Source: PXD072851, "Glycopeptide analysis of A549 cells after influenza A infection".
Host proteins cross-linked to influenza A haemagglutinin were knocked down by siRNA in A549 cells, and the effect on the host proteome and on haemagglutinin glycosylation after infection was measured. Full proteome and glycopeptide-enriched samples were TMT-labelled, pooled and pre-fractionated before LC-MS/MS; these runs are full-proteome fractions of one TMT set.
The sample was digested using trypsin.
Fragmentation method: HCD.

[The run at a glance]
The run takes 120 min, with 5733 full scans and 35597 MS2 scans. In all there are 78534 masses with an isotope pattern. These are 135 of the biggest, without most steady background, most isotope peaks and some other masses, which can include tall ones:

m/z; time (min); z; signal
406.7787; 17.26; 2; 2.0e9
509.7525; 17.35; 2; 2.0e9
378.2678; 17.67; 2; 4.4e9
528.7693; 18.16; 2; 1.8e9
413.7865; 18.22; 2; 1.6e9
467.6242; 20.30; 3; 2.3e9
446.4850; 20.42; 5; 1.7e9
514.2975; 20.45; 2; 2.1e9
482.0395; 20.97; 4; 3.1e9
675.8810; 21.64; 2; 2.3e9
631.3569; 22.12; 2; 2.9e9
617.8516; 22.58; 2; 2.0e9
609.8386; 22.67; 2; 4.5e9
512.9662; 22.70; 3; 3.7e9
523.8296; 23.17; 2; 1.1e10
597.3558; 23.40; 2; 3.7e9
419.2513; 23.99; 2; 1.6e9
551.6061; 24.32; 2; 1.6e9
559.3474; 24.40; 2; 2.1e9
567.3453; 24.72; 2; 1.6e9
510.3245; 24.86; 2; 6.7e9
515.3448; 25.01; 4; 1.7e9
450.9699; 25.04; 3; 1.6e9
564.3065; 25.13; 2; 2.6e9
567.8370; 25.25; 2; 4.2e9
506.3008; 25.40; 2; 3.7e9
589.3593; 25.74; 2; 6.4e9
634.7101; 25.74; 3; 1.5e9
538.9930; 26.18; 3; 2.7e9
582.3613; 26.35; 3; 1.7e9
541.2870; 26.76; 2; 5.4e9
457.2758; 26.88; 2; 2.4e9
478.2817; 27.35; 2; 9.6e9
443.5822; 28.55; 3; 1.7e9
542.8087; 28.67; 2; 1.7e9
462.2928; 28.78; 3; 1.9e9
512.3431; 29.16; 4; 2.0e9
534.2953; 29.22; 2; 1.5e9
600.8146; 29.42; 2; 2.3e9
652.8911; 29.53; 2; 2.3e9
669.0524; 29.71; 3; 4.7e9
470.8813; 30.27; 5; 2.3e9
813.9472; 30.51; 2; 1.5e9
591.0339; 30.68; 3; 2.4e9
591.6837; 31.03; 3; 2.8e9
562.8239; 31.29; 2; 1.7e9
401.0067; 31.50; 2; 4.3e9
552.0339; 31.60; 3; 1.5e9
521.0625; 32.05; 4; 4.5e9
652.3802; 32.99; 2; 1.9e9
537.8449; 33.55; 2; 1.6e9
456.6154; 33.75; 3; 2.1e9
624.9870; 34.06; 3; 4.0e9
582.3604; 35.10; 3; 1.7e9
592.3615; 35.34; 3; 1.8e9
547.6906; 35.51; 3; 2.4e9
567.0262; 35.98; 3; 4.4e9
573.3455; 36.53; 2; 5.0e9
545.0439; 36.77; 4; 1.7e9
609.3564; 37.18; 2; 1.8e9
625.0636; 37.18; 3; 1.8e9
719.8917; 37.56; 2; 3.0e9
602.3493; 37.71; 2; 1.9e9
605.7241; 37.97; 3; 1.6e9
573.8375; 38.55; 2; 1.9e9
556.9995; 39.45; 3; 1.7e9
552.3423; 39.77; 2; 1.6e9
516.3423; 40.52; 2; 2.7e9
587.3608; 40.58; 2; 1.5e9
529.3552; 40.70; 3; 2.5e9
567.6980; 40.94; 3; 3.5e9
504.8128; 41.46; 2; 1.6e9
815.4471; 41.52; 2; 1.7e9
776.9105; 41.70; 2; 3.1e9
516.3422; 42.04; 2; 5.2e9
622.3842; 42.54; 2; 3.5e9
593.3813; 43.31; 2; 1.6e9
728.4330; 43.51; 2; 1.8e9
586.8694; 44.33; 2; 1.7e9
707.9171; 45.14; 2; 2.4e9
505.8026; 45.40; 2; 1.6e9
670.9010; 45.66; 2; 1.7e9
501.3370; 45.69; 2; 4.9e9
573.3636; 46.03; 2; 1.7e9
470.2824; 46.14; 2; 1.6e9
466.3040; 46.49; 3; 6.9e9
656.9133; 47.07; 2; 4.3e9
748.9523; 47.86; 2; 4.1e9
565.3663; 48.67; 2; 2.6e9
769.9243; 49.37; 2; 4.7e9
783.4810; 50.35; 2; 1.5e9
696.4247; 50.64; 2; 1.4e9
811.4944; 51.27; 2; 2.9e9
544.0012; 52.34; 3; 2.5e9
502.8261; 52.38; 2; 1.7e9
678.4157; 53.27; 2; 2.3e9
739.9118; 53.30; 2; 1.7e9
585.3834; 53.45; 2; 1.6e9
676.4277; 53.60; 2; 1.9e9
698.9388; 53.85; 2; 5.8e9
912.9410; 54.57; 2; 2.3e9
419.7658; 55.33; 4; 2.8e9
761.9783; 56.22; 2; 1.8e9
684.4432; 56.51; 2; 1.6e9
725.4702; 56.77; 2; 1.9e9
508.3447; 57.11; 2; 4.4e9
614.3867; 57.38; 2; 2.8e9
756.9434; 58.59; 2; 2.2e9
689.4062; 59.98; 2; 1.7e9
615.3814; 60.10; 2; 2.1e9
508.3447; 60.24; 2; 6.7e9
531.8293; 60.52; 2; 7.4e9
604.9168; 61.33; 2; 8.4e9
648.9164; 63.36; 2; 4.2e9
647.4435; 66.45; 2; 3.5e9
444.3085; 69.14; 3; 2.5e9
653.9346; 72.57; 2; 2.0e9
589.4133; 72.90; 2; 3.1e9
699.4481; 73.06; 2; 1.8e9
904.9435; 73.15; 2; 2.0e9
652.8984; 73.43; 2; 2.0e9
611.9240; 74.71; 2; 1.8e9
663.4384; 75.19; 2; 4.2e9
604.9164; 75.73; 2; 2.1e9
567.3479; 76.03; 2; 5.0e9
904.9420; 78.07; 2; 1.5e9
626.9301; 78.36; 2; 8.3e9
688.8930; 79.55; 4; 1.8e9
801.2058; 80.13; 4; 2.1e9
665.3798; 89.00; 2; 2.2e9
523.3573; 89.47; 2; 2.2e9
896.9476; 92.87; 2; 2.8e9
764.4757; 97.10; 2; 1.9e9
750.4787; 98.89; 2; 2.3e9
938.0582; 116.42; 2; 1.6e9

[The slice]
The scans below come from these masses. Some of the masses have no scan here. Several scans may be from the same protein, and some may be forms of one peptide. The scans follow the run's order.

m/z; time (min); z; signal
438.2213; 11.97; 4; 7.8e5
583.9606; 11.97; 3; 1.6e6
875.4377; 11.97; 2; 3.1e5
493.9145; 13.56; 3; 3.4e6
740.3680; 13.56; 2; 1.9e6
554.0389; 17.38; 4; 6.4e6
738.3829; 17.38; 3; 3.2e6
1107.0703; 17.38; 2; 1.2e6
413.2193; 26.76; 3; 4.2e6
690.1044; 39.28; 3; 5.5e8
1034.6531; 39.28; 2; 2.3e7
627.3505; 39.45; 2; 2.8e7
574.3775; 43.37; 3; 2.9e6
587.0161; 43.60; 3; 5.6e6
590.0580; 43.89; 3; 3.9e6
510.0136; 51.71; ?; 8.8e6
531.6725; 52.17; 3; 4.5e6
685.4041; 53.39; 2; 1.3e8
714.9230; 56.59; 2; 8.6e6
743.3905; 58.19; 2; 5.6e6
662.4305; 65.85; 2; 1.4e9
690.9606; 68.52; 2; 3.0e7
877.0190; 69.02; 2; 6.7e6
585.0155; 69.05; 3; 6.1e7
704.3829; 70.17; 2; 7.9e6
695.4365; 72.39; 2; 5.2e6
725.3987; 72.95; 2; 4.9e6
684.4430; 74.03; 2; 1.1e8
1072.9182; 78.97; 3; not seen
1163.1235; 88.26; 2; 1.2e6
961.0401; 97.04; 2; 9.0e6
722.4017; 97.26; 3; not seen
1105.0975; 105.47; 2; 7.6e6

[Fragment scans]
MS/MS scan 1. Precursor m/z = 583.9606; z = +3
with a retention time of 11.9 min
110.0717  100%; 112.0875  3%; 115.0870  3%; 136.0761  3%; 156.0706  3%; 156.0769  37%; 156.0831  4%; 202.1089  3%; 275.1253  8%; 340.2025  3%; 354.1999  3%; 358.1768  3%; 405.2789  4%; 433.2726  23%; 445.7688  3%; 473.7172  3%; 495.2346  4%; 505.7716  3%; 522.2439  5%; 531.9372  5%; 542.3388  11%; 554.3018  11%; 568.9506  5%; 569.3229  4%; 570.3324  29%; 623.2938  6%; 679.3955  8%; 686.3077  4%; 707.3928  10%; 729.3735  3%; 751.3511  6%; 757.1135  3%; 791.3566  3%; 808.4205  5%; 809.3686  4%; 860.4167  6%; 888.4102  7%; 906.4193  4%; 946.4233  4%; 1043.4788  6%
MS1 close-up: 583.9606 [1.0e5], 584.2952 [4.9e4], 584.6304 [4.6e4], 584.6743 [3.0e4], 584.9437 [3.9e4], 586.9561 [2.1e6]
Ranking:
1. [+304.2071]-QHHPPYHQQHH	99%
Peak assignments:
- 110.0717: H immonium
- 136.0761: Y immonium
- 156.0769: y1
- 275.1253: y4^2
- 354.1999: b3^2
- 358.1768: int. PPY
- 405.2789: a1
- 433.2726: b1
- 473.7172: y7^2
- 495.2346: int. HPPY
- 522.2439: y8^2
- 542.3388: a2
- 570.3324: b2
- 623.2938: int. PPYHQ
- 679.3955: a3
- 686.3077: y5
- 707.3928: b3
- 729.3735: b9^2
- 751.3511: int. PPYHQQ
- 791.3566: int. PYHQQH
- 946.4233: y7
- 1043.4788: y8

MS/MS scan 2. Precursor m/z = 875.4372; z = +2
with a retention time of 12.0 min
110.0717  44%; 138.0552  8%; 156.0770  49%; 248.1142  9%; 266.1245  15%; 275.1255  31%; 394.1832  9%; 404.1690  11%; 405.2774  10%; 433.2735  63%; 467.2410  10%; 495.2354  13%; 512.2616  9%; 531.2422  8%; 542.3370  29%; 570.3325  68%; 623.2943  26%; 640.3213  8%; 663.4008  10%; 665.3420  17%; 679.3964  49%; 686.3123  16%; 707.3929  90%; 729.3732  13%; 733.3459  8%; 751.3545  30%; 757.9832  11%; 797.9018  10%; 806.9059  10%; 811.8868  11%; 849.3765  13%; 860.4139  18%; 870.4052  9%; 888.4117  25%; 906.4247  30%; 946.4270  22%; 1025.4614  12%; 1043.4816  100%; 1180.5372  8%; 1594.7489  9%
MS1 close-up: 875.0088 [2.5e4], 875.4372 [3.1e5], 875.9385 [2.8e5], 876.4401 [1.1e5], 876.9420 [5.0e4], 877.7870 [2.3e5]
The same neutral mass as scan 1, at another charge and at about the same time. Recurring here: scan 1's b1, b2, b3, b9^2, y1, y5, y7 and y8.
Ranking:
1. [+304.2071]-QHHPPYHQQHH	99%
Peak assignments:
- 110.0717: H immonium
- 156.0770: y1
- 266.1245: int. HQ
- 275.1255: y2-H2O
- 394.1832: int. HQQ
- 404.1690: y3-NH3
- 405.2774: a1
- 433.2735: b1
- 495.2354: int. HPPY
- 531.2422: y4-H2O
- 542.3370: a2
- 570.3325: b2
- 623.2943: int. PPYHQ
- 665.3420: b8^2
- 679.3964: a3
- 686.3123: y5
- 707.3929: b3
- 729.3732: b9^2
- 751.3545: int. PPYHQQ
- 797.9018: b10^2
- 849.3765: y6
- 946.4270: y7
- 1043.4816: y8
- 1180.5372: y9

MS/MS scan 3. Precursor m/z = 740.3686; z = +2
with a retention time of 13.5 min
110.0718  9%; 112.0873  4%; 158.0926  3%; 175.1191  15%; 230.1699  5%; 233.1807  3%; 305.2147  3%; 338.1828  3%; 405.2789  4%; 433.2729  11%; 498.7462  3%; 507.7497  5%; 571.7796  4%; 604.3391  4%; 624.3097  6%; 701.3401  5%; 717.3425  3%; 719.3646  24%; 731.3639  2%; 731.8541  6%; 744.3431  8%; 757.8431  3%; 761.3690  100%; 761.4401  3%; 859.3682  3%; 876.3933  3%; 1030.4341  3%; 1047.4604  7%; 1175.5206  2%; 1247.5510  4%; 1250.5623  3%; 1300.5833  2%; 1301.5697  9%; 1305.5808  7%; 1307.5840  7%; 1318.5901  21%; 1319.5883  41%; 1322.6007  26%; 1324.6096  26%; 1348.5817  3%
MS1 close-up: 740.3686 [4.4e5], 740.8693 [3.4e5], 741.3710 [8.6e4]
Ranking:
1. [+304.2071]-QGNDHGTQYR	99%
Peak assignments:
- 110.0718: H immonium
- 112.0873: R-NH3 immonium
- 158.0926: y1-NH3
- 175.1191: y1
- 305.2147: intact tag
- 338.1828: y2
- 405.2789: a1
- 433.2729: b1
- 498.7462: b7-H2O^2
- 507.7497: b7^2
- 571.7796: b8^2
- 604.3391: b3
- 624.3097: y5
- 719.3646: b4
- 731.3639: prec-H2O^2
- 731.8541: prec-NH3^2
- 744.3431: y6-NH3
- 761.3690: y6
- 859.3682: y7-NH3
- 876.3933: y7
- 1030.4341: y9-NH3
- 1047.4604: y9

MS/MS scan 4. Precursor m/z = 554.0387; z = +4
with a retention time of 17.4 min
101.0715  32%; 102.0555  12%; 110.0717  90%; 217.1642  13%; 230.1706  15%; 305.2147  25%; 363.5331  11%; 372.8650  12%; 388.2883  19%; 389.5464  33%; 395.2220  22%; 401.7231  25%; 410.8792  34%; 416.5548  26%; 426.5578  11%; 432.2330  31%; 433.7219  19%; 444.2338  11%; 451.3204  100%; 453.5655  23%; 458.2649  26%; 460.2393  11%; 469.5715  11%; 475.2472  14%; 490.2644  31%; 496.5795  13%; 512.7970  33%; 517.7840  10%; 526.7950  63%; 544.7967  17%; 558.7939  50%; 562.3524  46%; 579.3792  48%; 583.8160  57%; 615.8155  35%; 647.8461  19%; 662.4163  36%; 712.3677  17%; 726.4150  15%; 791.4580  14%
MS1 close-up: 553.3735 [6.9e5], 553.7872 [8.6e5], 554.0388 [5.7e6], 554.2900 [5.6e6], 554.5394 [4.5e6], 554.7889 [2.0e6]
Ranking:
1. [+304.2071]-RM[+15.9949]EELHNQEM[+15.9949]QK[+304.2071]	99%
Peak assignments:
- 101.0715: Q immonium
- 102.0555: E immonium
- 110.0717: H immonium
- 305.2147: intact tag
- 372.8650: b6^3
- 410.8792: b7^3
- 433.7219: b4^2
- 451.3204: y1
- 453.5655: b8^3
- 490.2644: b5^2
- 496.5795: b9^3
- 558.7939: b6^2
- 562.3524: y2-NH3
- 579.3792: y2
- 615.8155: b7^2
- 662.4163: y3-CH4SO
- 726.4150: y3
- 791.4580: y4-CH4SO

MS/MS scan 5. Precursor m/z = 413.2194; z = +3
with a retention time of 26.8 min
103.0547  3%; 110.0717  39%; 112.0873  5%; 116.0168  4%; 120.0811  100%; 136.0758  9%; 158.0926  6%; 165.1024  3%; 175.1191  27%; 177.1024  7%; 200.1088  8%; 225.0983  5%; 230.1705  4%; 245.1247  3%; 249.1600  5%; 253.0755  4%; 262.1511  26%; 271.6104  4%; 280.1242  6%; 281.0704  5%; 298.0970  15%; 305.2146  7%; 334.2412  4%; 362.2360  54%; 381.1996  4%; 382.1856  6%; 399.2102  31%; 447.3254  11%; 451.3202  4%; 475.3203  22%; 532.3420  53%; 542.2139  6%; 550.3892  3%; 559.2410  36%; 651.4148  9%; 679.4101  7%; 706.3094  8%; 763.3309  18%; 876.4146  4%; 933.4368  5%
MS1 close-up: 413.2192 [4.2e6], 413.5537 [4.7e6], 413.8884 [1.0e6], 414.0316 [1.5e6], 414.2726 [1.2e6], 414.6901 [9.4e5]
Ranking:
1. [+304.2071]-GLGFC[+57.0215]HSR	99%
Peak assignments:
- 110.0717: H immonium
- 112.0873: R-NH3 immonium
- 120.0811: F immonium
- 158.0926: y1-NH3
- 175.1191: y1
- 200.1088: y3^2
- 225.0983: int. HS
- 245.1247: y2-NH3
- 262.1511: y2
- 271.6104: y4-NH3^2
- 280.1242: y4^2
- 298.0970: int. C[+57.0215]H
- 305.2146: intact tag
- 334.2412: a1
- 362.2360: b1
- 381.1996: y3-H2O
- 382.1856: y3-NH3
- 399.2102: y3
- 447.3254: a2
- 475.3203: b2
- 532.3420: b3
- 542.2139: y4-NH3
- 559.2410: y4
- 651.4148: a4
- 679.4101: b4
- 706.3094: y5
- 763.3309: y6
- 876.4146: y7

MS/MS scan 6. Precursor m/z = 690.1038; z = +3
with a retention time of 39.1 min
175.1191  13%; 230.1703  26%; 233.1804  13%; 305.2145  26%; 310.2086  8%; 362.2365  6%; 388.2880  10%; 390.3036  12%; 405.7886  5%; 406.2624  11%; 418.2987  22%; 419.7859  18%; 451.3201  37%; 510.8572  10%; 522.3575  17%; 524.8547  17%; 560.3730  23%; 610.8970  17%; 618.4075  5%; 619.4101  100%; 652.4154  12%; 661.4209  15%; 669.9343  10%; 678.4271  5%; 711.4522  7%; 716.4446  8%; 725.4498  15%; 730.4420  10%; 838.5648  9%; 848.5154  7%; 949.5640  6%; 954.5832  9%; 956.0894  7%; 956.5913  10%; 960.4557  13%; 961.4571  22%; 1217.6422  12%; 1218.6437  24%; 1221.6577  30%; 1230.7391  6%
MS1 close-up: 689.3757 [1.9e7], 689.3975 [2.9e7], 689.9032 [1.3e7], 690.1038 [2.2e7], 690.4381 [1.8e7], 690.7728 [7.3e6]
Ranking:
1. [+304.2071]-TK[+304.2071]PLATTQPAK[+304.2071]	99%
Peak assignments:
- 305.2145: intact tag
- 310.2086: y3^2
- 406.2624: b1
- 419.7859: b2^2
- 451.3201: y1
- 522.3575: y2
- 524.8547: b4^2
- 560.3730: b5^2
- 610.8970: b6^2
- 619.4101: y3
- 652.4154: b7-H2O^2
- 661.4209: b7^2
- 716.4446: b8-H2O^2
- 725.4498: b8^2
- 730.4420: y4-NH3
- 838.5648: b2
- 848.5154: y5
- 949.5640: y6
- 1230.7391: y9

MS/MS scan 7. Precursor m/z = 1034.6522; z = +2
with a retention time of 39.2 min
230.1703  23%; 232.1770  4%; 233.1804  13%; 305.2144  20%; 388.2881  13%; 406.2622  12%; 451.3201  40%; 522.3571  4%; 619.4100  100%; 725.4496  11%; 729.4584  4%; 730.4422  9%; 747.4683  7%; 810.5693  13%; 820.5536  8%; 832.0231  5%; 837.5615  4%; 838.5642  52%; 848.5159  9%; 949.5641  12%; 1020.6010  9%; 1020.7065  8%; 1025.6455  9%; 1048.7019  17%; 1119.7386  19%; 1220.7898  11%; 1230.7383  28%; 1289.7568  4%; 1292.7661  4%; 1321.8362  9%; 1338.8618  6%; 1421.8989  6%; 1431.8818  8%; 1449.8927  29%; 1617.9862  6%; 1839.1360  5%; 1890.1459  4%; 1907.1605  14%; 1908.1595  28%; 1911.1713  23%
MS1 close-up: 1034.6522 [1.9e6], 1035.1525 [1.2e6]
Same neutral mass as scan 6, in a different charge state and at about the same time. The peaks in common include scan 6's b2, b8^2, y1, y2, y3, y5, y6 and y9.
Ranking:
1. [+304.2071]-TK[+304.2071]PLATTQPAK[+304.2071]	99%
Peak assignments:
- 305.2144: intact tag
- 406.2622: b1
- 451.3201: y1
- 522.3571: y2
- 619.4100: y3
- 725.4496: b8^2
- 729.4584: y4-H2O
- 730.4422: y4-NH3
- 747.4683: y4
- 810.5693: a2
- 820.5536: b2-H2O
- 832.0231: y10^2
- 838.5642: b2
- 848.5159: y5
- 949.5641: y6
- 1020.6010: y7
- 1020.7065: a4
- 1025.6455: prec-H2O^2
- 1048.7019: b4
- 1119.7386: b5
- 1220.7898: b6
- 1230.7383: y9
- 1321.8362: b7
- 1421.8989: a8
- 1431.8818: b8-H2O
- 1449.8927: b8
- 1617.9862: b10

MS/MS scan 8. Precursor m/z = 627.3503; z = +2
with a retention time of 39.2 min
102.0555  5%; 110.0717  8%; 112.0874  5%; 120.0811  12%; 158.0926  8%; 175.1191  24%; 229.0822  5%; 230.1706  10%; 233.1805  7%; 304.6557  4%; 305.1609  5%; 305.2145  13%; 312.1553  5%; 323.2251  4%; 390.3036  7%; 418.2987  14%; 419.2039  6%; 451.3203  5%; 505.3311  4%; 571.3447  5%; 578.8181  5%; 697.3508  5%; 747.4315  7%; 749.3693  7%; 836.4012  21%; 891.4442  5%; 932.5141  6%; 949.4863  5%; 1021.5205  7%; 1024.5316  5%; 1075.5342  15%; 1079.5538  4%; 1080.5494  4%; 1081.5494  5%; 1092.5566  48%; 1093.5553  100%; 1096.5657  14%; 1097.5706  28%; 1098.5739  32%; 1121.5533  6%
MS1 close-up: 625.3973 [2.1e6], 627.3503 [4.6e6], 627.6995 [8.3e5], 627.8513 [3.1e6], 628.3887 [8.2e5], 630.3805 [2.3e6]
Ranking:
1. [+304.2071]-LSGAGGAGGFR	99%
Peak assignments:
- 112.0874: R-NH3 immonium
- 120.0811: F immonium
- 158.0926: y1-NH3
- 175.1191: y1
- 305.1609: y2-NH3
- 305.2145: intact tag
- 390.3036: a1
- 418.2987: b1
- 419.2039: y4-NH3
- 505.3311: b2
- 747.4315: b6
- 749.3693: y9
- 836.4012: y10
- 932.5141: b9

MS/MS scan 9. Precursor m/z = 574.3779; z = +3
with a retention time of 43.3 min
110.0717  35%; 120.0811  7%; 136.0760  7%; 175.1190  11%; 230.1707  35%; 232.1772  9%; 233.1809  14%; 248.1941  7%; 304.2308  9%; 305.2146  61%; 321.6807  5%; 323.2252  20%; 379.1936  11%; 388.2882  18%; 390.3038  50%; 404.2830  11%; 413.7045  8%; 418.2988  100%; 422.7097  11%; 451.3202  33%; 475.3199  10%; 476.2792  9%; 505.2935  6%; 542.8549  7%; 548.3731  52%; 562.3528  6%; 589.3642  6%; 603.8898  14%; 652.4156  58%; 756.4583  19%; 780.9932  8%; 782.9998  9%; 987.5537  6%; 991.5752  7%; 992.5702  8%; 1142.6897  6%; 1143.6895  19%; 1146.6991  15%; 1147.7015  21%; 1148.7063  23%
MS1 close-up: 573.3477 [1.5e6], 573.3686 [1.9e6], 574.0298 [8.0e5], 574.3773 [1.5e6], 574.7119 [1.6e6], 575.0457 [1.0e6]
Ranking:
1. [+304.2071]-LPPEK[+304.2071]PK[+304.2071]	95%
Peak assignments:
- 305.2146: intact tag
- 390.3038: a1
- 418.2988: b1
- 451.3202: y1
- 548.3731: y2
- 603.8898: y5^2
- 652.4156: y6^2
- 756.4583: int. PPEK[+304.2071]

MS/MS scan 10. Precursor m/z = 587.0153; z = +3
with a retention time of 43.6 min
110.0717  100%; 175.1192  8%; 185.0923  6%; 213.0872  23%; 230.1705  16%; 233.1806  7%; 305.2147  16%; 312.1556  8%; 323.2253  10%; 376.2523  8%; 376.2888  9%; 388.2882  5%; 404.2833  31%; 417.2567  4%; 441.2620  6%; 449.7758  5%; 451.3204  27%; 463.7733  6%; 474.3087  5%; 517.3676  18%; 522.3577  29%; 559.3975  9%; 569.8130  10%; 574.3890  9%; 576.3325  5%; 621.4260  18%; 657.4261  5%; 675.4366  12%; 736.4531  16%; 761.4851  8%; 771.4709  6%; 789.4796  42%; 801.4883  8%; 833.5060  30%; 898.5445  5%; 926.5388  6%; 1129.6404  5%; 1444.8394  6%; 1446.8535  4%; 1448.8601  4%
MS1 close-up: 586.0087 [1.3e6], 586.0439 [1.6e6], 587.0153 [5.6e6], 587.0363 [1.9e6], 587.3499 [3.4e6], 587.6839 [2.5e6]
Ranking:
1. [+304.2071]-VLGTNHPDVAK[+304.2071]	99%
Peak assignments:
- 110.0717: H immonium
- 185.0923: int. PD-CO
- 213.0872: int. PD
- 305.2147: intact tag
- 312.1556: int. PDV
- 376.2888: a1
- 404.2833: b1
- 417.2567: y5^2
- 451.3204: y1
- 463.7733: b6^2
- 517.3676: b2
- 522.3577: y2
- 569.8130: b8^2
- 574.3890: b3
- 621.4260: y3
- 657.4261: b4-H2O
- 675.4366: b4
- 736.4531: y4
- 761.4851: a5
- 771.4709: b5-H2O
- 789.4796: b5
- 833.5060: y5
- 898.5445: a6
- 926.5388: b6

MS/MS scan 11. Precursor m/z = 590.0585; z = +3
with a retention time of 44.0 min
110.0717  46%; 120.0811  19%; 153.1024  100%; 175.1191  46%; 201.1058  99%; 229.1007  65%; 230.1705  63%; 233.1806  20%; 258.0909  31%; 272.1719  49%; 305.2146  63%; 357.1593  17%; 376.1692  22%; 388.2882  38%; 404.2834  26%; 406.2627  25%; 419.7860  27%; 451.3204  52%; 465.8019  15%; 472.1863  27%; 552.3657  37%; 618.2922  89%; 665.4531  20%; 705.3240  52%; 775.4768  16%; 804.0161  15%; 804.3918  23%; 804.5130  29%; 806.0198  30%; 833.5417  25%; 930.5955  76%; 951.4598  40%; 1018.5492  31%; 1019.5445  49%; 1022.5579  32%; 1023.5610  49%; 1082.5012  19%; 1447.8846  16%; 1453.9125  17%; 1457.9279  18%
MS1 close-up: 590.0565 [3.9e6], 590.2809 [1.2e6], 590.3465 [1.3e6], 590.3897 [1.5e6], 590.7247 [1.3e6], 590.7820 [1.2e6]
Ranking:
1. [+304.2071]-TK[+304.2071]PPALTK[+304.2071]	99%
Peak assignments:
- 305.2146: intact tag
- 406.2627: b1
- 419.7860: b2^2
- 451.3204: y1
- 465.8019: y6^2
- 552.3657: y2
- 665.4531: y3
- 833.5417: y5
- 930.5955: y6

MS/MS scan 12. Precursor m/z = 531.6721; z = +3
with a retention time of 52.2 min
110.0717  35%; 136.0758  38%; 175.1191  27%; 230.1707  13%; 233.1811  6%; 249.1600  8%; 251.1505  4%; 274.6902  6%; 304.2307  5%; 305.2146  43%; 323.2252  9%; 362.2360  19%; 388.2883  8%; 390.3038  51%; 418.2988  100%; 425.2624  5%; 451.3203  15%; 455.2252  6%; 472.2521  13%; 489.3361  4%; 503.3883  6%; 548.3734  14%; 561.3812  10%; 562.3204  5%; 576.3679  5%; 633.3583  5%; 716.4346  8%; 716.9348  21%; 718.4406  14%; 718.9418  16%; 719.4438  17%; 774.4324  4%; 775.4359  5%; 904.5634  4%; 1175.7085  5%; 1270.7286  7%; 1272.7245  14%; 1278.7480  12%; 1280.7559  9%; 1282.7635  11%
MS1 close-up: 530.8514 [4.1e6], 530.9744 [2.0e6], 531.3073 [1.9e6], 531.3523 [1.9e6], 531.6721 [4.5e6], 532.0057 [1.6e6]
Ranking:
1. [+304.2071]-LASLK[+304.2071]PAER	99%
Peak assignments:
- 175.1191: y1
- 305.2146: intact tag
- 390.3038: a1
- 418.2988: b1
- 455.2252: y4-NH3
- 472.2521: y4
- 489.3361: b2
- 548.3734: a3
- 561.3812: b5^2
- 576.3679: b3
- 1175.7085: y8

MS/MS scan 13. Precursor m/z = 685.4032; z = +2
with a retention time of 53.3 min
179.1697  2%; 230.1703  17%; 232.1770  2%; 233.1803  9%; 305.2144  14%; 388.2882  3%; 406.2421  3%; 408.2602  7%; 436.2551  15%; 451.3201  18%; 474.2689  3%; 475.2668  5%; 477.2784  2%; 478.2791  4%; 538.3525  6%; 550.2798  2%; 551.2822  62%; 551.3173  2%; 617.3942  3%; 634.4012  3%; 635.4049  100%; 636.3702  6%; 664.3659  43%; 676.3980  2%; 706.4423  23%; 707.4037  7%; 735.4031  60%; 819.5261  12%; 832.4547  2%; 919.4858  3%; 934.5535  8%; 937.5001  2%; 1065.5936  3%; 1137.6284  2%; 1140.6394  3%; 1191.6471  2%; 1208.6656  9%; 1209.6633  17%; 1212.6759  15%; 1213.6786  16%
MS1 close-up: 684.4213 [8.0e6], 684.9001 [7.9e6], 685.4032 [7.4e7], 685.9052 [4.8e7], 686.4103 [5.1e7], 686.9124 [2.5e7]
Ranking:
1. [+304.2071]-MDLAPSK[+304.2071]	99%
Peak assignments:
- 305.2144: intact tag
- 408.2602: a1
- 436.2551: b1
- 451.3201: y1
- 538.3525: y2
- 551.2822: b2
- 617.3942: y3-H2O
- 635.4049: y3
- 636.3702: a3
- 664.3659: b3
- 676.3980: prec-H2O^2
- 706.4423: y4
- 707.4037: a4
- 735.4031: b4
- 819.5261: y5
- 832.4547: b5
- 919.4858: b6
- 934.5535: y6

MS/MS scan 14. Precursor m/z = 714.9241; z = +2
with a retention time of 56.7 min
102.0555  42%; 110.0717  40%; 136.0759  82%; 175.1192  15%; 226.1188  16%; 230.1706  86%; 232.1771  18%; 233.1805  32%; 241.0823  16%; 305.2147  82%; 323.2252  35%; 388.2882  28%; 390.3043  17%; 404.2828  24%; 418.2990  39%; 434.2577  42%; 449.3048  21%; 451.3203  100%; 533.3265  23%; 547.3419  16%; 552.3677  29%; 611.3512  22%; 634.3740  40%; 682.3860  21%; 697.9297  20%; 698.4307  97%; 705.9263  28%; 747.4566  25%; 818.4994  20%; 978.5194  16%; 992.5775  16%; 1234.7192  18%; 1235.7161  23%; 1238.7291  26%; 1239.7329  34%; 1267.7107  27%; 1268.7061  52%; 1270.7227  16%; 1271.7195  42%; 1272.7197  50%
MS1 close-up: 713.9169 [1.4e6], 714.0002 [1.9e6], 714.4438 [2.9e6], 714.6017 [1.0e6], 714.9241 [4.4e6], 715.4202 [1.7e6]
Ranking:
1. [+304.2071]-EISLAC[+57.0215]K[+304.2071]	99%
Peak assignments:
- 102.0555: E immonium
- 305.2147: intact tag
- 434.2577: b1
- 451.3203: y1
- 547.3419: b2
- 611.3512: y2
- 634.3740: b3
- 682.3860: y3
- 747.4566: b4
- 818.4994: b5
- 978.5194: b6

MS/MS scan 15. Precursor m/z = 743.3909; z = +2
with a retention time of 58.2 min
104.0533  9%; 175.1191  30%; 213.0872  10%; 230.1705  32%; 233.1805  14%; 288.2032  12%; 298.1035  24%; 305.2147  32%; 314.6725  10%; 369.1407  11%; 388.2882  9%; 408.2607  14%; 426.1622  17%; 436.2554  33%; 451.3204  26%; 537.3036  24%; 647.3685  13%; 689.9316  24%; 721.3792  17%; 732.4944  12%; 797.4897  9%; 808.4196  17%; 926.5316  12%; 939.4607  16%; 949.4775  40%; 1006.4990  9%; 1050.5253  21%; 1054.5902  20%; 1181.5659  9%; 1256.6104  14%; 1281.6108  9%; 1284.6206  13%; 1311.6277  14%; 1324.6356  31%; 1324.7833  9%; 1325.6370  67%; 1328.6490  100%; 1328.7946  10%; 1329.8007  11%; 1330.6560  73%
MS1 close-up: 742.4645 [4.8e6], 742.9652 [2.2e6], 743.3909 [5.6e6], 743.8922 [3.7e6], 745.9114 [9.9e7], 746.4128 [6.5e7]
Ranking:
1. [+304.2071]-MTPSSMLTTGR	99%
Peak assignments:
- 104.0533: M immonium
- 175.1191: y1
- 305.2147: intact tag
- 408.2607: a1
- 436.2554: b1
- 537.3036: b2
- 808.4196: b5
- 939.4607: b6
- 949.4775: y9
- 1050.5253: y10

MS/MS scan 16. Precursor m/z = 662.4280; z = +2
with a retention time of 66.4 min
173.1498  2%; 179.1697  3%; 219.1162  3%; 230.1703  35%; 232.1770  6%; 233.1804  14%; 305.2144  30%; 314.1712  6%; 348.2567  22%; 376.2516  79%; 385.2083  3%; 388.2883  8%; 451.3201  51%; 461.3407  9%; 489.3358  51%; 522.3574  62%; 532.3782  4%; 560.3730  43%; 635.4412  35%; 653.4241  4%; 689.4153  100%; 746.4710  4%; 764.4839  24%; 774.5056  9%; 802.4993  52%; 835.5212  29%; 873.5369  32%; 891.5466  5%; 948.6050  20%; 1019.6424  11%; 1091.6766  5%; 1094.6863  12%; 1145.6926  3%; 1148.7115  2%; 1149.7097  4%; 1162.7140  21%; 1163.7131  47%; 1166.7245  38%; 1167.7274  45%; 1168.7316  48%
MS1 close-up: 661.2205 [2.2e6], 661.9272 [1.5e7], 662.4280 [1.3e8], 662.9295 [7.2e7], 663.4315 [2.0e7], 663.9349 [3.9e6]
Ranking:
1. [+304.2071]-ALAEIAK[+304.2071]	85%
2. [+304.2071]-ALAELAK[+304.2071]	15%
Peak assignments (first sequence):
- 305.2144: intact tag
- 314.1712: int. LAE
- 348.2567: a1
- 376.2516: b1
- 385.2083: int. AEIA
- 451.3201: y1
- 461.3407: a2
- 489.3358: b2
- 522.3574: y2
- 532.3782: a3
- 560.3730: b3
- 635.4412: y3
- 653.4241: prec-H2O^2
- 689.4153: b4
- 746.4710: y4-H2O
- 764.4839: y4
- 774.5056: a5
- 802.4993: b5
- 835.5212: y5
- 873.5369: b6
- 948.6050: y6

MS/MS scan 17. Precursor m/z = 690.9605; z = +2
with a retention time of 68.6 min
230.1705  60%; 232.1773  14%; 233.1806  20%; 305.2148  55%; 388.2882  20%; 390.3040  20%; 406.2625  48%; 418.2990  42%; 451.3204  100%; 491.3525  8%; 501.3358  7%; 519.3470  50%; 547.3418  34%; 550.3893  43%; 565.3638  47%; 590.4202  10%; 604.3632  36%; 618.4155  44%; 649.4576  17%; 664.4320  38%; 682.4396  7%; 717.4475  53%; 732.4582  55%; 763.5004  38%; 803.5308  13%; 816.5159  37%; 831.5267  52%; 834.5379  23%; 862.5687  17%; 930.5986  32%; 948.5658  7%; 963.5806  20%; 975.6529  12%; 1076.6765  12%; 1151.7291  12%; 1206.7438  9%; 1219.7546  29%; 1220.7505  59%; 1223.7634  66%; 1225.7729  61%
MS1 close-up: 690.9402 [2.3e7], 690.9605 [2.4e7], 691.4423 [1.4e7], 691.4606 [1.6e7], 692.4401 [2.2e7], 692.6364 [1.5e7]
Ranking:
1. [+304.2071]-TLVNVVK[+304.2071]	99%
Peak assignments:
- 305.2148: intact tag
- 406.2625: b1
- 451.3204: y1
- 491.3525: a2
- 501.3358: b2-H2O
- 519.3470: b2
- 550.3893: y2
- 590.4202: a3
- 618.4155: b3
- 649.4576: y3
- 682.4396: prec-NH3^2
- 732.4582: b4
- 763.5004: y4
- 803.5308: a5
- 831.5267: b5
- 862.5687: y5
- 930.5986: b6
- 975.6529: y6
Further peaks fit a co-eluting peptide: [+304.2071]-LEGIVNK[+304.2071] (2+, m/z 690.94): b2 547.3418, y2 565.3638, b3 604.3632, y3 664.4320, b4 717.4475, b5 816.5159, y5 834.5379, y6 963.5806

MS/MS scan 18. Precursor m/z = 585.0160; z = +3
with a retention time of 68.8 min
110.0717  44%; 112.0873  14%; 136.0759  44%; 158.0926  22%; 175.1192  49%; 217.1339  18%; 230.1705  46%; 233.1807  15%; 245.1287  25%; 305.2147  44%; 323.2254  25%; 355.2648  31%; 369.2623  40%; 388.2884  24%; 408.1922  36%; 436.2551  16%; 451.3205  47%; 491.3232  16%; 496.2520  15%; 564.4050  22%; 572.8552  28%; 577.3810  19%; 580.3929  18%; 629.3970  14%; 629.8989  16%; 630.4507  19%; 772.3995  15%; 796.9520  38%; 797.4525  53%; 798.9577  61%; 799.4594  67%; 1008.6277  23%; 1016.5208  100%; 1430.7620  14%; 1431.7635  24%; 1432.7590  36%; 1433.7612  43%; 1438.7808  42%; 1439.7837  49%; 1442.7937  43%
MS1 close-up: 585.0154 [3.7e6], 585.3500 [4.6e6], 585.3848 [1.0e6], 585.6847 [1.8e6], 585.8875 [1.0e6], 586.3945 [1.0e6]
Ranking:
1. [+304.2071]-K[+304.2071]PFYLYTGR	99%
Peak assignments:
- 112.0873: R-NH3 immonium
- 136.0759: Y immonium
- 158.0926: y1-NH3
- 175.1192: y1
- 305.2147: intact tag
- 369.2623: b1^2
- 408.1922: int. PFY
- 491.3232: b3^2
- 496.2520: y4
- 572.8552: b4^2
- 629.3970: b5^2
- 629.8989: b5^2+i
- 772.3995: y6
- 1016.5208: y8

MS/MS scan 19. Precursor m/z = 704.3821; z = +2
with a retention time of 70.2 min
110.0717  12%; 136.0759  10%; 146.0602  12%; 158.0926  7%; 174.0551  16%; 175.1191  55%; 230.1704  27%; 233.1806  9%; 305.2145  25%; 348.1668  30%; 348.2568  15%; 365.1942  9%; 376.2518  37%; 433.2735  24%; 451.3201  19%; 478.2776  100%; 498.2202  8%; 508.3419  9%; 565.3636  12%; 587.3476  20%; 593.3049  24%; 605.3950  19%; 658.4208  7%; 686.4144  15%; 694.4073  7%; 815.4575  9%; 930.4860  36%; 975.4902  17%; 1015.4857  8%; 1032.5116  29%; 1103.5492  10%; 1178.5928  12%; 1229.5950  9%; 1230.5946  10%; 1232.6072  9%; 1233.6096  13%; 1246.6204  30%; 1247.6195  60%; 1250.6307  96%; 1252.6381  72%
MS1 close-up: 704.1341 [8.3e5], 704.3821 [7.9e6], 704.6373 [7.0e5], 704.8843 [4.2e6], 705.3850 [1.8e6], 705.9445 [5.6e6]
Ranking:
1. [+304.2071]-AGPGVEDLW[+3.9949]R	90%
Peak assignments:
- 158.0926: y1-NH3
- 175.1191: y1
- 305.2145: intact tag
- 348.1668: y2-NH3
- 348.2568: a1
- 365.1942: y2
- 376.2518: b1
- 433.2735: b2
- 478.2776: y3
- 498.2202: int. PGVED
- 587.3476: b4
- 593.3049: y4
- 658.4208: a5
- 686.4144: b5
- 815.4575: b6
- 930.4860: b7
- 975.4902: y8
- 1015.4857: y9-NH3
- 1032.5116: y9

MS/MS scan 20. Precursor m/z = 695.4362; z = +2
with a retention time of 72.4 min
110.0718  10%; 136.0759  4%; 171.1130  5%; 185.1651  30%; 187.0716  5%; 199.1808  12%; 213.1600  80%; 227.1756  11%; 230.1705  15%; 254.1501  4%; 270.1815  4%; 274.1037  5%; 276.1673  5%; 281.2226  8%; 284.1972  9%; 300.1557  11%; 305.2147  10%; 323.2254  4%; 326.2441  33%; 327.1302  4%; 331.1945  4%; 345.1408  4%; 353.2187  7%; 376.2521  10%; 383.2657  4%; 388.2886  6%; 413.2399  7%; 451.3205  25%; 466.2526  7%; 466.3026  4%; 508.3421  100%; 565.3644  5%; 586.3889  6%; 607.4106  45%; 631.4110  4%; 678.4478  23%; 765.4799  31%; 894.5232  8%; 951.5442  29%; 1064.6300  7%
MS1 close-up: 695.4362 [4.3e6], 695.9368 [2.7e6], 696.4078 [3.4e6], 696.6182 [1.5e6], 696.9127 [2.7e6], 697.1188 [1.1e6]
Ranking:
1. LVLLGESAVGK[+304.2071]	99%
Peak assignments:
- 171.1130: int. LG
- 185.1651: a2
- 187.0716: int. GE
- 199.1808: int. LL-CO
- 213.1600: b2
- 227.1756: int. LL
- 274.1037: int. GES
- 284.1972: int. LLG
- 300.1557: int. LGE
- 305.2147: intact tag
- 326.2441: b3
- 345.1408: int. GESA
- 383.2657: int. VLLG
- 413.2399: int. LLGE
- 451.3205: y1
- 508.3421: y2
- 607.4106: y3
- 678.4478: y4
- 765.4799: y5
- 894.5232: y6
- 951.5442: y7
- 1064.6300: y8

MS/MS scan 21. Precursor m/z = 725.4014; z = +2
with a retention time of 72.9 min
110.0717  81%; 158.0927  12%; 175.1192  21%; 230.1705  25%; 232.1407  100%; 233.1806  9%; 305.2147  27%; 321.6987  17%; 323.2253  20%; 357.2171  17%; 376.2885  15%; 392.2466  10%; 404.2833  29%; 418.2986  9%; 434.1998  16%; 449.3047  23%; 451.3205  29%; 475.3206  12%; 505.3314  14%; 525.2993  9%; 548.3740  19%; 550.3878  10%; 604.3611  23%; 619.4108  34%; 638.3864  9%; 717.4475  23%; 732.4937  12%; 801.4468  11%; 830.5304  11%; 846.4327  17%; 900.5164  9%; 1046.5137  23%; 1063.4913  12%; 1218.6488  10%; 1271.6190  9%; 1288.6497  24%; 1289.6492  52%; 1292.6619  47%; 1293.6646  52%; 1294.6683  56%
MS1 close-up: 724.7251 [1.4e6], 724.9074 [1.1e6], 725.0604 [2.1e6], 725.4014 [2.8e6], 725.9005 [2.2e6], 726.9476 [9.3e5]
Ranking:
1. [+304.2071]-VAELLGESDGR	99%
Peak assignments:
- 158.0927: y1-NH3
- 175.1192: y1
- 232.1407: y2
- 305.2147: intact tag
- 376.2885: a1
- 404.2833: b1
- 434.1998: y4
- 475.3206: b2
- 604.3611: b3
- 717.4475: b4
- 830.5304: b5
- 846.4327: y8
- 1046.5137: y10
- 1218.6488: b9

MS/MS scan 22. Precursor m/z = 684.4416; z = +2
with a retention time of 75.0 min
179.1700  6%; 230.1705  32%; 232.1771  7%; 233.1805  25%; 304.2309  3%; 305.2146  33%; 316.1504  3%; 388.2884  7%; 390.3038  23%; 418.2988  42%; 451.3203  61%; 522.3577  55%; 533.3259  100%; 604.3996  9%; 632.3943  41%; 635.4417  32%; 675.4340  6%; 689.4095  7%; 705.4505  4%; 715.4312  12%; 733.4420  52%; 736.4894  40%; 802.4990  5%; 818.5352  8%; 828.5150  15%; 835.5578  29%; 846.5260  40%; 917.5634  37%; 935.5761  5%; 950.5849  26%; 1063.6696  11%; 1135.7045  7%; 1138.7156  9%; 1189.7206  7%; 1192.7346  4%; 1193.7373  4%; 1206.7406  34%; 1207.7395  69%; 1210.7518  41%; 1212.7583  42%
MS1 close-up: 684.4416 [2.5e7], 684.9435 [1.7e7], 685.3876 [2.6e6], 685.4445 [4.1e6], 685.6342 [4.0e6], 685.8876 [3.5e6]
Ranking:
1. [+304.2071]-LDVTLAK[+304.2071]	99%
Peak assignments:
- 305.2146: intact tag
- 316.1504: int. DVT
- 390.3038: a1
- 418.2988: b1
- 451.3203: y1
- 522.3577: y2
- 533.3259: b2
- 604.3996: a3
- 632.3943: b3
- 635.4417: y3
- 675.4340: prec-H2O^2
- 705.4505: a4
- 715.4312: b4-H2O
- 733.4420: b4
- 736.4894: y4
- 818.5352: y5-NH3
- 828.5150: b5-H2O
- 835.5578: y5
- 846.5260: b5
- 917.5634: b6
- 950.5849: y6

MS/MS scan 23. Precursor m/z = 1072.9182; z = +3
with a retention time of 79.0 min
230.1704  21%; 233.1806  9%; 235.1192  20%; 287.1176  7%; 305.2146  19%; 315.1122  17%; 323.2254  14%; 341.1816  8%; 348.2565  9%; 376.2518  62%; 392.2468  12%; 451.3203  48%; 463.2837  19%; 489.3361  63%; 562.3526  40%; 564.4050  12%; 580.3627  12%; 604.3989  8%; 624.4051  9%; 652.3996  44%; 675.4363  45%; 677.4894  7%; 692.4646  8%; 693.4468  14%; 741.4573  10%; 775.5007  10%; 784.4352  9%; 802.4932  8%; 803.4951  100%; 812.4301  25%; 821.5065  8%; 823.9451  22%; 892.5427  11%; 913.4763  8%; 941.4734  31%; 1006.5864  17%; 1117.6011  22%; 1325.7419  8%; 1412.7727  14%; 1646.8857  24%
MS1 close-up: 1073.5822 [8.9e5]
Ranking:
1. [+304.2071]-SAVLQPGC[+57.0215]PSVGIPHSGYVNAQLEK[+304.2071]	99%
Peak assignments:
- 235.1192: int. PH
- 305.2146: intact tag
- 315.1122: int. PGC[+57.0215]
- 341.1816: int. PSVG
- 392.2468: b1
- 451.3203: y1
- 463.2837: b2
- 562.3526: b3
- 580.3627: y2
- 675.4363: b4
- 693.4468: y3
- 775.5007: a5
- 803.4951: b5
- 821.5065: y4
- 823.9451: y12^2
- 892.5427: y5
- 1006.5864: y6
- 1117.6011: b8
- 1325.7419: y9
- 1412.7727: y10
- 1646.8857: y12

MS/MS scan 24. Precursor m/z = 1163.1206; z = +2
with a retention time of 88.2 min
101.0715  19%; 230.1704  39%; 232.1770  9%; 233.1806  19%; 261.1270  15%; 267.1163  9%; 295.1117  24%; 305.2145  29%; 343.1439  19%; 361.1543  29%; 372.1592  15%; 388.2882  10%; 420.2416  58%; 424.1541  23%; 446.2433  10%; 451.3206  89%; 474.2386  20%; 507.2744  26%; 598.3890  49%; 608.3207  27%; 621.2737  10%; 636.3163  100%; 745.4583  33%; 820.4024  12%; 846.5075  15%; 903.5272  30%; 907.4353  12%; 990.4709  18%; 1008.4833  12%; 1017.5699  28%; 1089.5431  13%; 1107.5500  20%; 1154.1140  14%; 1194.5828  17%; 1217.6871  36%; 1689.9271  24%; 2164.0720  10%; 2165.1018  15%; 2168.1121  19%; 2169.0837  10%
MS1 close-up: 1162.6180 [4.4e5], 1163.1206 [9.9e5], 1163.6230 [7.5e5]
Ranking:
1. [+304.2071]-DSEPSSTVSLNGTFFK[+304.2071] with an M+1 precursor	99%
Peak assignments:
- 305.2145: intact tag
- 420.2416: b1
- 451.3206: y1
- 507.2744: b2
- 598.3890: y2
- 608.3207: a3
- 636.3163: b3
- 745.4583: y3
- 820.4024: b5
- 846.5075: y4
- 903.5272: y5
- 907.4353: b6
- 990.4709: b7-H2O
- 1008.4833: b7
- 1017.5699: y6
- 1089.5431: b8-H2O
- 1107.5500: b8
- 1154.1140: prec-NH3^2
- 1194.5828: b9
- 1217.6871: y8

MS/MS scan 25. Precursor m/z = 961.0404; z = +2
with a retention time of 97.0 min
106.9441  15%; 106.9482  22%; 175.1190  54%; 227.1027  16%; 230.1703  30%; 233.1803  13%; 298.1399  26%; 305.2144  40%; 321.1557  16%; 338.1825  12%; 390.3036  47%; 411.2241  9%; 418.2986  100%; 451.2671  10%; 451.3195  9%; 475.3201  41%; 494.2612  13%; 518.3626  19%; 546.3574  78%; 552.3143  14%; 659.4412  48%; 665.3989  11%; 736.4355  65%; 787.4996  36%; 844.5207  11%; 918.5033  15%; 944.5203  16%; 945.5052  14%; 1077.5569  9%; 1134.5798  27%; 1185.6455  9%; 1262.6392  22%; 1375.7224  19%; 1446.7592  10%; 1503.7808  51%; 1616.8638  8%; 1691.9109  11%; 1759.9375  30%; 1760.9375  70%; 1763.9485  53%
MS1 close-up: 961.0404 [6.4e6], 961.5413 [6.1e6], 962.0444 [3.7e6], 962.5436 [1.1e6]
Ranking:
1. [+304.2071]-LGALQGDPEALTLYR	99%
Peak assignments:
- 175.1190: y1
- 227.1027: int. PE
- 298.1399: int. PEA
- 305.2144: intact tag
- 321.1557: y2-NH3
- 338.1825: y2
- 390.3036: a1
- 411.2241: int. PEAL
- 418.2986: b1
- 451.2671: y3
- 475.3201: b2
- 518.3626: a3
- 546.3574: b3
- 552.3143: y4
- 659.4412: b4
- 665.3989: y5
- 736.4355: y6
- 787.4996: b5
- 844.5207: b6
- 944.5203: y8-H2O
- 945.5052: y8-NH3
- 1077.5569: y9
- 1134.5798: y10
- 1185.6455: b9
- 1262.6392: y11
- 1375.7224: y12
- 1446.7592: y13
- 1503.7808: y14

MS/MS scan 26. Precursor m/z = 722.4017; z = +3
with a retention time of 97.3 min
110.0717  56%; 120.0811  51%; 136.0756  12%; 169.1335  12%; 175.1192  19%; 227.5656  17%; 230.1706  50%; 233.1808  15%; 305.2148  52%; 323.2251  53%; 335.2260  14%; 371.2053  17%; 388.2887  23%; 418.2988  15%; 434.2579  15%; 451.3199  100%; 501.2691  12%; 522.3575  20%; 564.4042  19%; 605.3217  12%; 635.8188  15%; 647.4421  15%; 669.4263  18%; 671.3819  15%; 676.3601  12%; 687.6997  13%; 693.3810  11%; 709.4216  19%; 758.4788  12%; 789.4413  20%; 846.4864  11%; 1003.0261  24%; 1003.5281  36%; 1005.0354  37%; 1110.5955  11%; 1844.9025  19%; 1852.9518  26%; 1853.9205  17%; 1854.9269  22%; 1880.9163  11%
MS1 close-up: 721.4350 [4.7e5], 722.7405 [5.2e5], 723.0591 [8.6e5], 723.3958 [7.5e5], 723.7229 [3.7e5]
Ranking: no reliable match

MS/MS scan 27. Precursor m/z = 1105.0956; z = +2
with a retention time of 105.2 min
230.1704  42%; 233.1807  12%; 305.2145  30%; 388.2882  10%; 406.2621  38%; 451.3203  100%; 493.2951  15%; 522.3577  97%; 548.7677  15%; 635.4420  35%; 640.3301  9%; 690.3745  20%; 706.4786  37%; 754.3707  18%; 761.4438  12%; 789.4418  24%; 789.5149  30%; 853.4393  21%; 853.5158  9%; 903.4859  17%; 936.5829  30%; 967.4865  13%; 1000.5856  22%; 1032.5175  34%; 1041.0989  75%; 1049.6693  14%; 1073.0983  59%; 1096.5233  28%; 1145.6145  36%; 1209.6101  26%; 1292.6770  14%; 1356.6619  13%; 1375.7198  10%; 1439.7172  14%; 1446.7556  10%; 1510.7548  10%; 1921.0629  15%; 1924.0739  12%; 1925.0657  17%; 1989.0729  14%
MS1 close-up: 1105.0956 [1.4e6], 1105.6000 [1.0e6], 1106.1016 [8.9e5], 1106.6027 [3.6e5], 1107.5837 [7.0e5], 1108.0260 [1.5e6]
Ranking:
1. [+304.2071]-TSM[+15.9949]NVNEIFM[+15.9949]AIAK[+304.2071]	99%
Peak assignments:
- 305.2145: intact tag
- 406.2621: b1
- 451.3203: y1
- 493.2951: b2
- 522.3577: y2
- 635.4420: y3
- 640.3301: b3
- 690.3745: b4-CH4SO
- 706.4786: y4
- 754.3707: b4
- 789.4418: b5-CH4SO
- 789.5149: y5-CH4SO
- 853.4393: b5
- 853.5158: y5
- 903.4859: b6-CH4SO
- 936.5829: y6-CH4SO
- 967.4865: b6
- 1000.5856: y6
- 1049.6693: y7-CH4SO
- 1073.0983: prec-CH4SO^2
- 1096.5233: b7
- 1145.6145: b8-CH4SO
- 1209.6101: b8
- 1292.6770: b9-CH4SO
- 1439.7172: b10-CH4SO
- 1510.7548: b11-CH4SO

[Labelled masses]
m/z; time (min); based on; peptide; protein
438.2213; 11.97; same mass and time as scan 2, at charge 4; [+304.2071]-QHHPPYHQQHH; SFPQ
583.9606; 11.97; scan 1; [+304.2071]-QHHPPYHQQHH; SFPQ
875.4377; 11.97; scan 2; [+304.2071]-QHHPPYHQQHH; SFPQ
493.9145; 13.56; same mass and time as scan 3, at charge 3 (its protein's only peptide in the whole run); [+304.2071]-QGNDHGTQYR; MSRA (rests on one peptide)
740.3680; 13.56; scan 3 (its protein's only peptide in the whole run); [+304.2071]-QGNDHGTQYR; MSRA (rests on one peptide)
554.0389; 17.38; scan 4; [+304.2071]-RM[+15.9949]EELHNQEM[+15.9949]QK[+304.2071]; SFPQ
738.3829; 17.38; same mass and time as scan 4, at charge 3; [+304.2071]-RM[+15.9949]EELHNQEM[+15.9949]QK[+304.2071]; SFPQ
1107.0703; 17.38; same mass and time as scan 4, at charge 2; [+304.2071]-RM[+15.9949]EELHNQEM[+15.9949]QK[+304.2071]; SFPQ
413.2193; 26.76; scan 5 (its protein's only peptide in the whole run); [+304.2071]-GLGFC[+57.0215]HSR; CDK5 (rests on one peptide)
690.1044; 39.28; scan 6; [+304.2071]-TK[+304.2071]PLATTQPAK[+304.2071]; MAP4
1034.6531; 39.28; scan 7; [+304.2071]-TK[+304.2071]PLATTQPAK[+304.2071]; MAP4
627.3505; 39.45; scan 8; [+304.2071]-LSGAGGAGGFR; INA
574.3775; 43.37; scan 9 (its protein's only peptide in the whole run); [+304.2071]-LPPEK[+304.2071]PK[+304.2071]; MED1 (or a close relative) (rests on one peptide)
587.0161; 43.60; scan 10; [+304.2071]-VLGTNHPDVAK[+304.2071]; KLC4
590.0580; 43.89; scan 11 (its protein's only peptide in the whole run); [+304.2071]-TK[+304.2071]PPALTK[+304.2071]; INO80D (rests on one peptide)
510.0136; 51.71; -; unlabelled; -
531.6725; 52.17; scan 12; [+304.2071]-LASLK[+304.2071]PAER; VPS18
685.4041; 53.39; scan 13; [+304.2071]-MDLAPSK[+304.2071]; MAP4
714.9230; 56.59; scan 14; [+304.2071]-EISLAC[+57.0215]K[+304.2071]; a variant or close relative of MAP4
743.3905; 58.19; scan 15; [+304.2071]-MTPSSMLTTGR; DUSP12
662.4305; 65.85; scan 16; [+304.2071]-ALAEIAK[+304.2071]; SFPQ (or a close relative)
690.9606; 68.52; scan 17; [+304.2071]-TLVNVVK[+304.2071]; GTF2E1
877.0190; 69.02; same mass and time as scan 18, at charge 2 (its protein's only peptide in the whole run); [+304.2071]-K[+304.2071]PFYLYTGR; WARS1 (rests on one peptide)
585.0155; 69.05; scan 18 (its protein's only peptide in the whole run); [+304.2071]-K[+304.2071]PFYLYTGR; WARS1 (rests on one peptide)
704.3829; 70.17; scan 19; [+304.2071]-AGPGVEDLW[+3.9949]R; DUSP12
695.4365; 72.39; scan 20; LVLLGESAVGK[+304.2071]; RAB5A (or a close relative)
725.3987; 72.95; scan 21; [+304.2071]-VAELLGESDGR; KLC4
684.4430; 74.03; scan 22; [+304.2071]-LDVTLAK[+304.2071]; MAP4
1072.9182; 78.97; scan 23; [+304.2071]-SAVLQPGC[+57.0215]PSVGIPHSGYVNAQLEK[+304.2071]; VPS18
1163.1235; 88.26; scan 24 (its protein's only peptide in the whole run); [+304.2071]-DSEPSSTVSLNGTFFK[+304.2071] with an M+1 precursor; TTF2 (rests on one peptide)
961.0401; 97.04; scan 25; [+304.2071]-LGALQGDPEALTLYR; VPS18
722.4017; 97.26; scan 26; unlabelled; -
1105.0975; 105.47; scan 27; [+304.2071]-TSM[+15.9949]NVNEIFM[+15.9949]AIAK[+304.2071]; RAB5A

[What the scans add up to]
- Scans 1, 2, 4 and 16: 3 peptides of Splicing factor, proline- and glutamine-rich (SFPQ, P23246). These scans cover residues 246-256, 343-349 and 548-559 of its 707 residues. 1 of the peptides could also come from a close relative.
- Scans 6, 7, 13, 14 and 22: 4 peptides of Microtubule-associated protein 4 (MAP4, P27816) or of its close relatives.
- Scans 10 and 21: 2 peptides of Kinesin light chain 4 (KLC4, Q9NSK0). These scans cover residues 328-338 and 506-516 of its 619 residues.
- Scans 12, 23 and 25: 3 peptides of Vacuolar protein sorting-associated protein 18 homolog (VPS18, Q9P253). These scans cover residues 15-39, 477-485 and 503-517 of its 973 residues.
- Scans 15 and 19: 2 peptides of Dual specificity protein phosphatase 12 (DUSP12, Q9UNI6). These scans cover residues 68-77 and 251-261 of its 340 residues.
- Scans 20 and 27: 2 peptides of Ras-related protein Rab-5A (RAB5A, P20339). These scans cover residues 23-33 and 166-179 of its 215 residues. 1 of the peptides could also come from a close relative.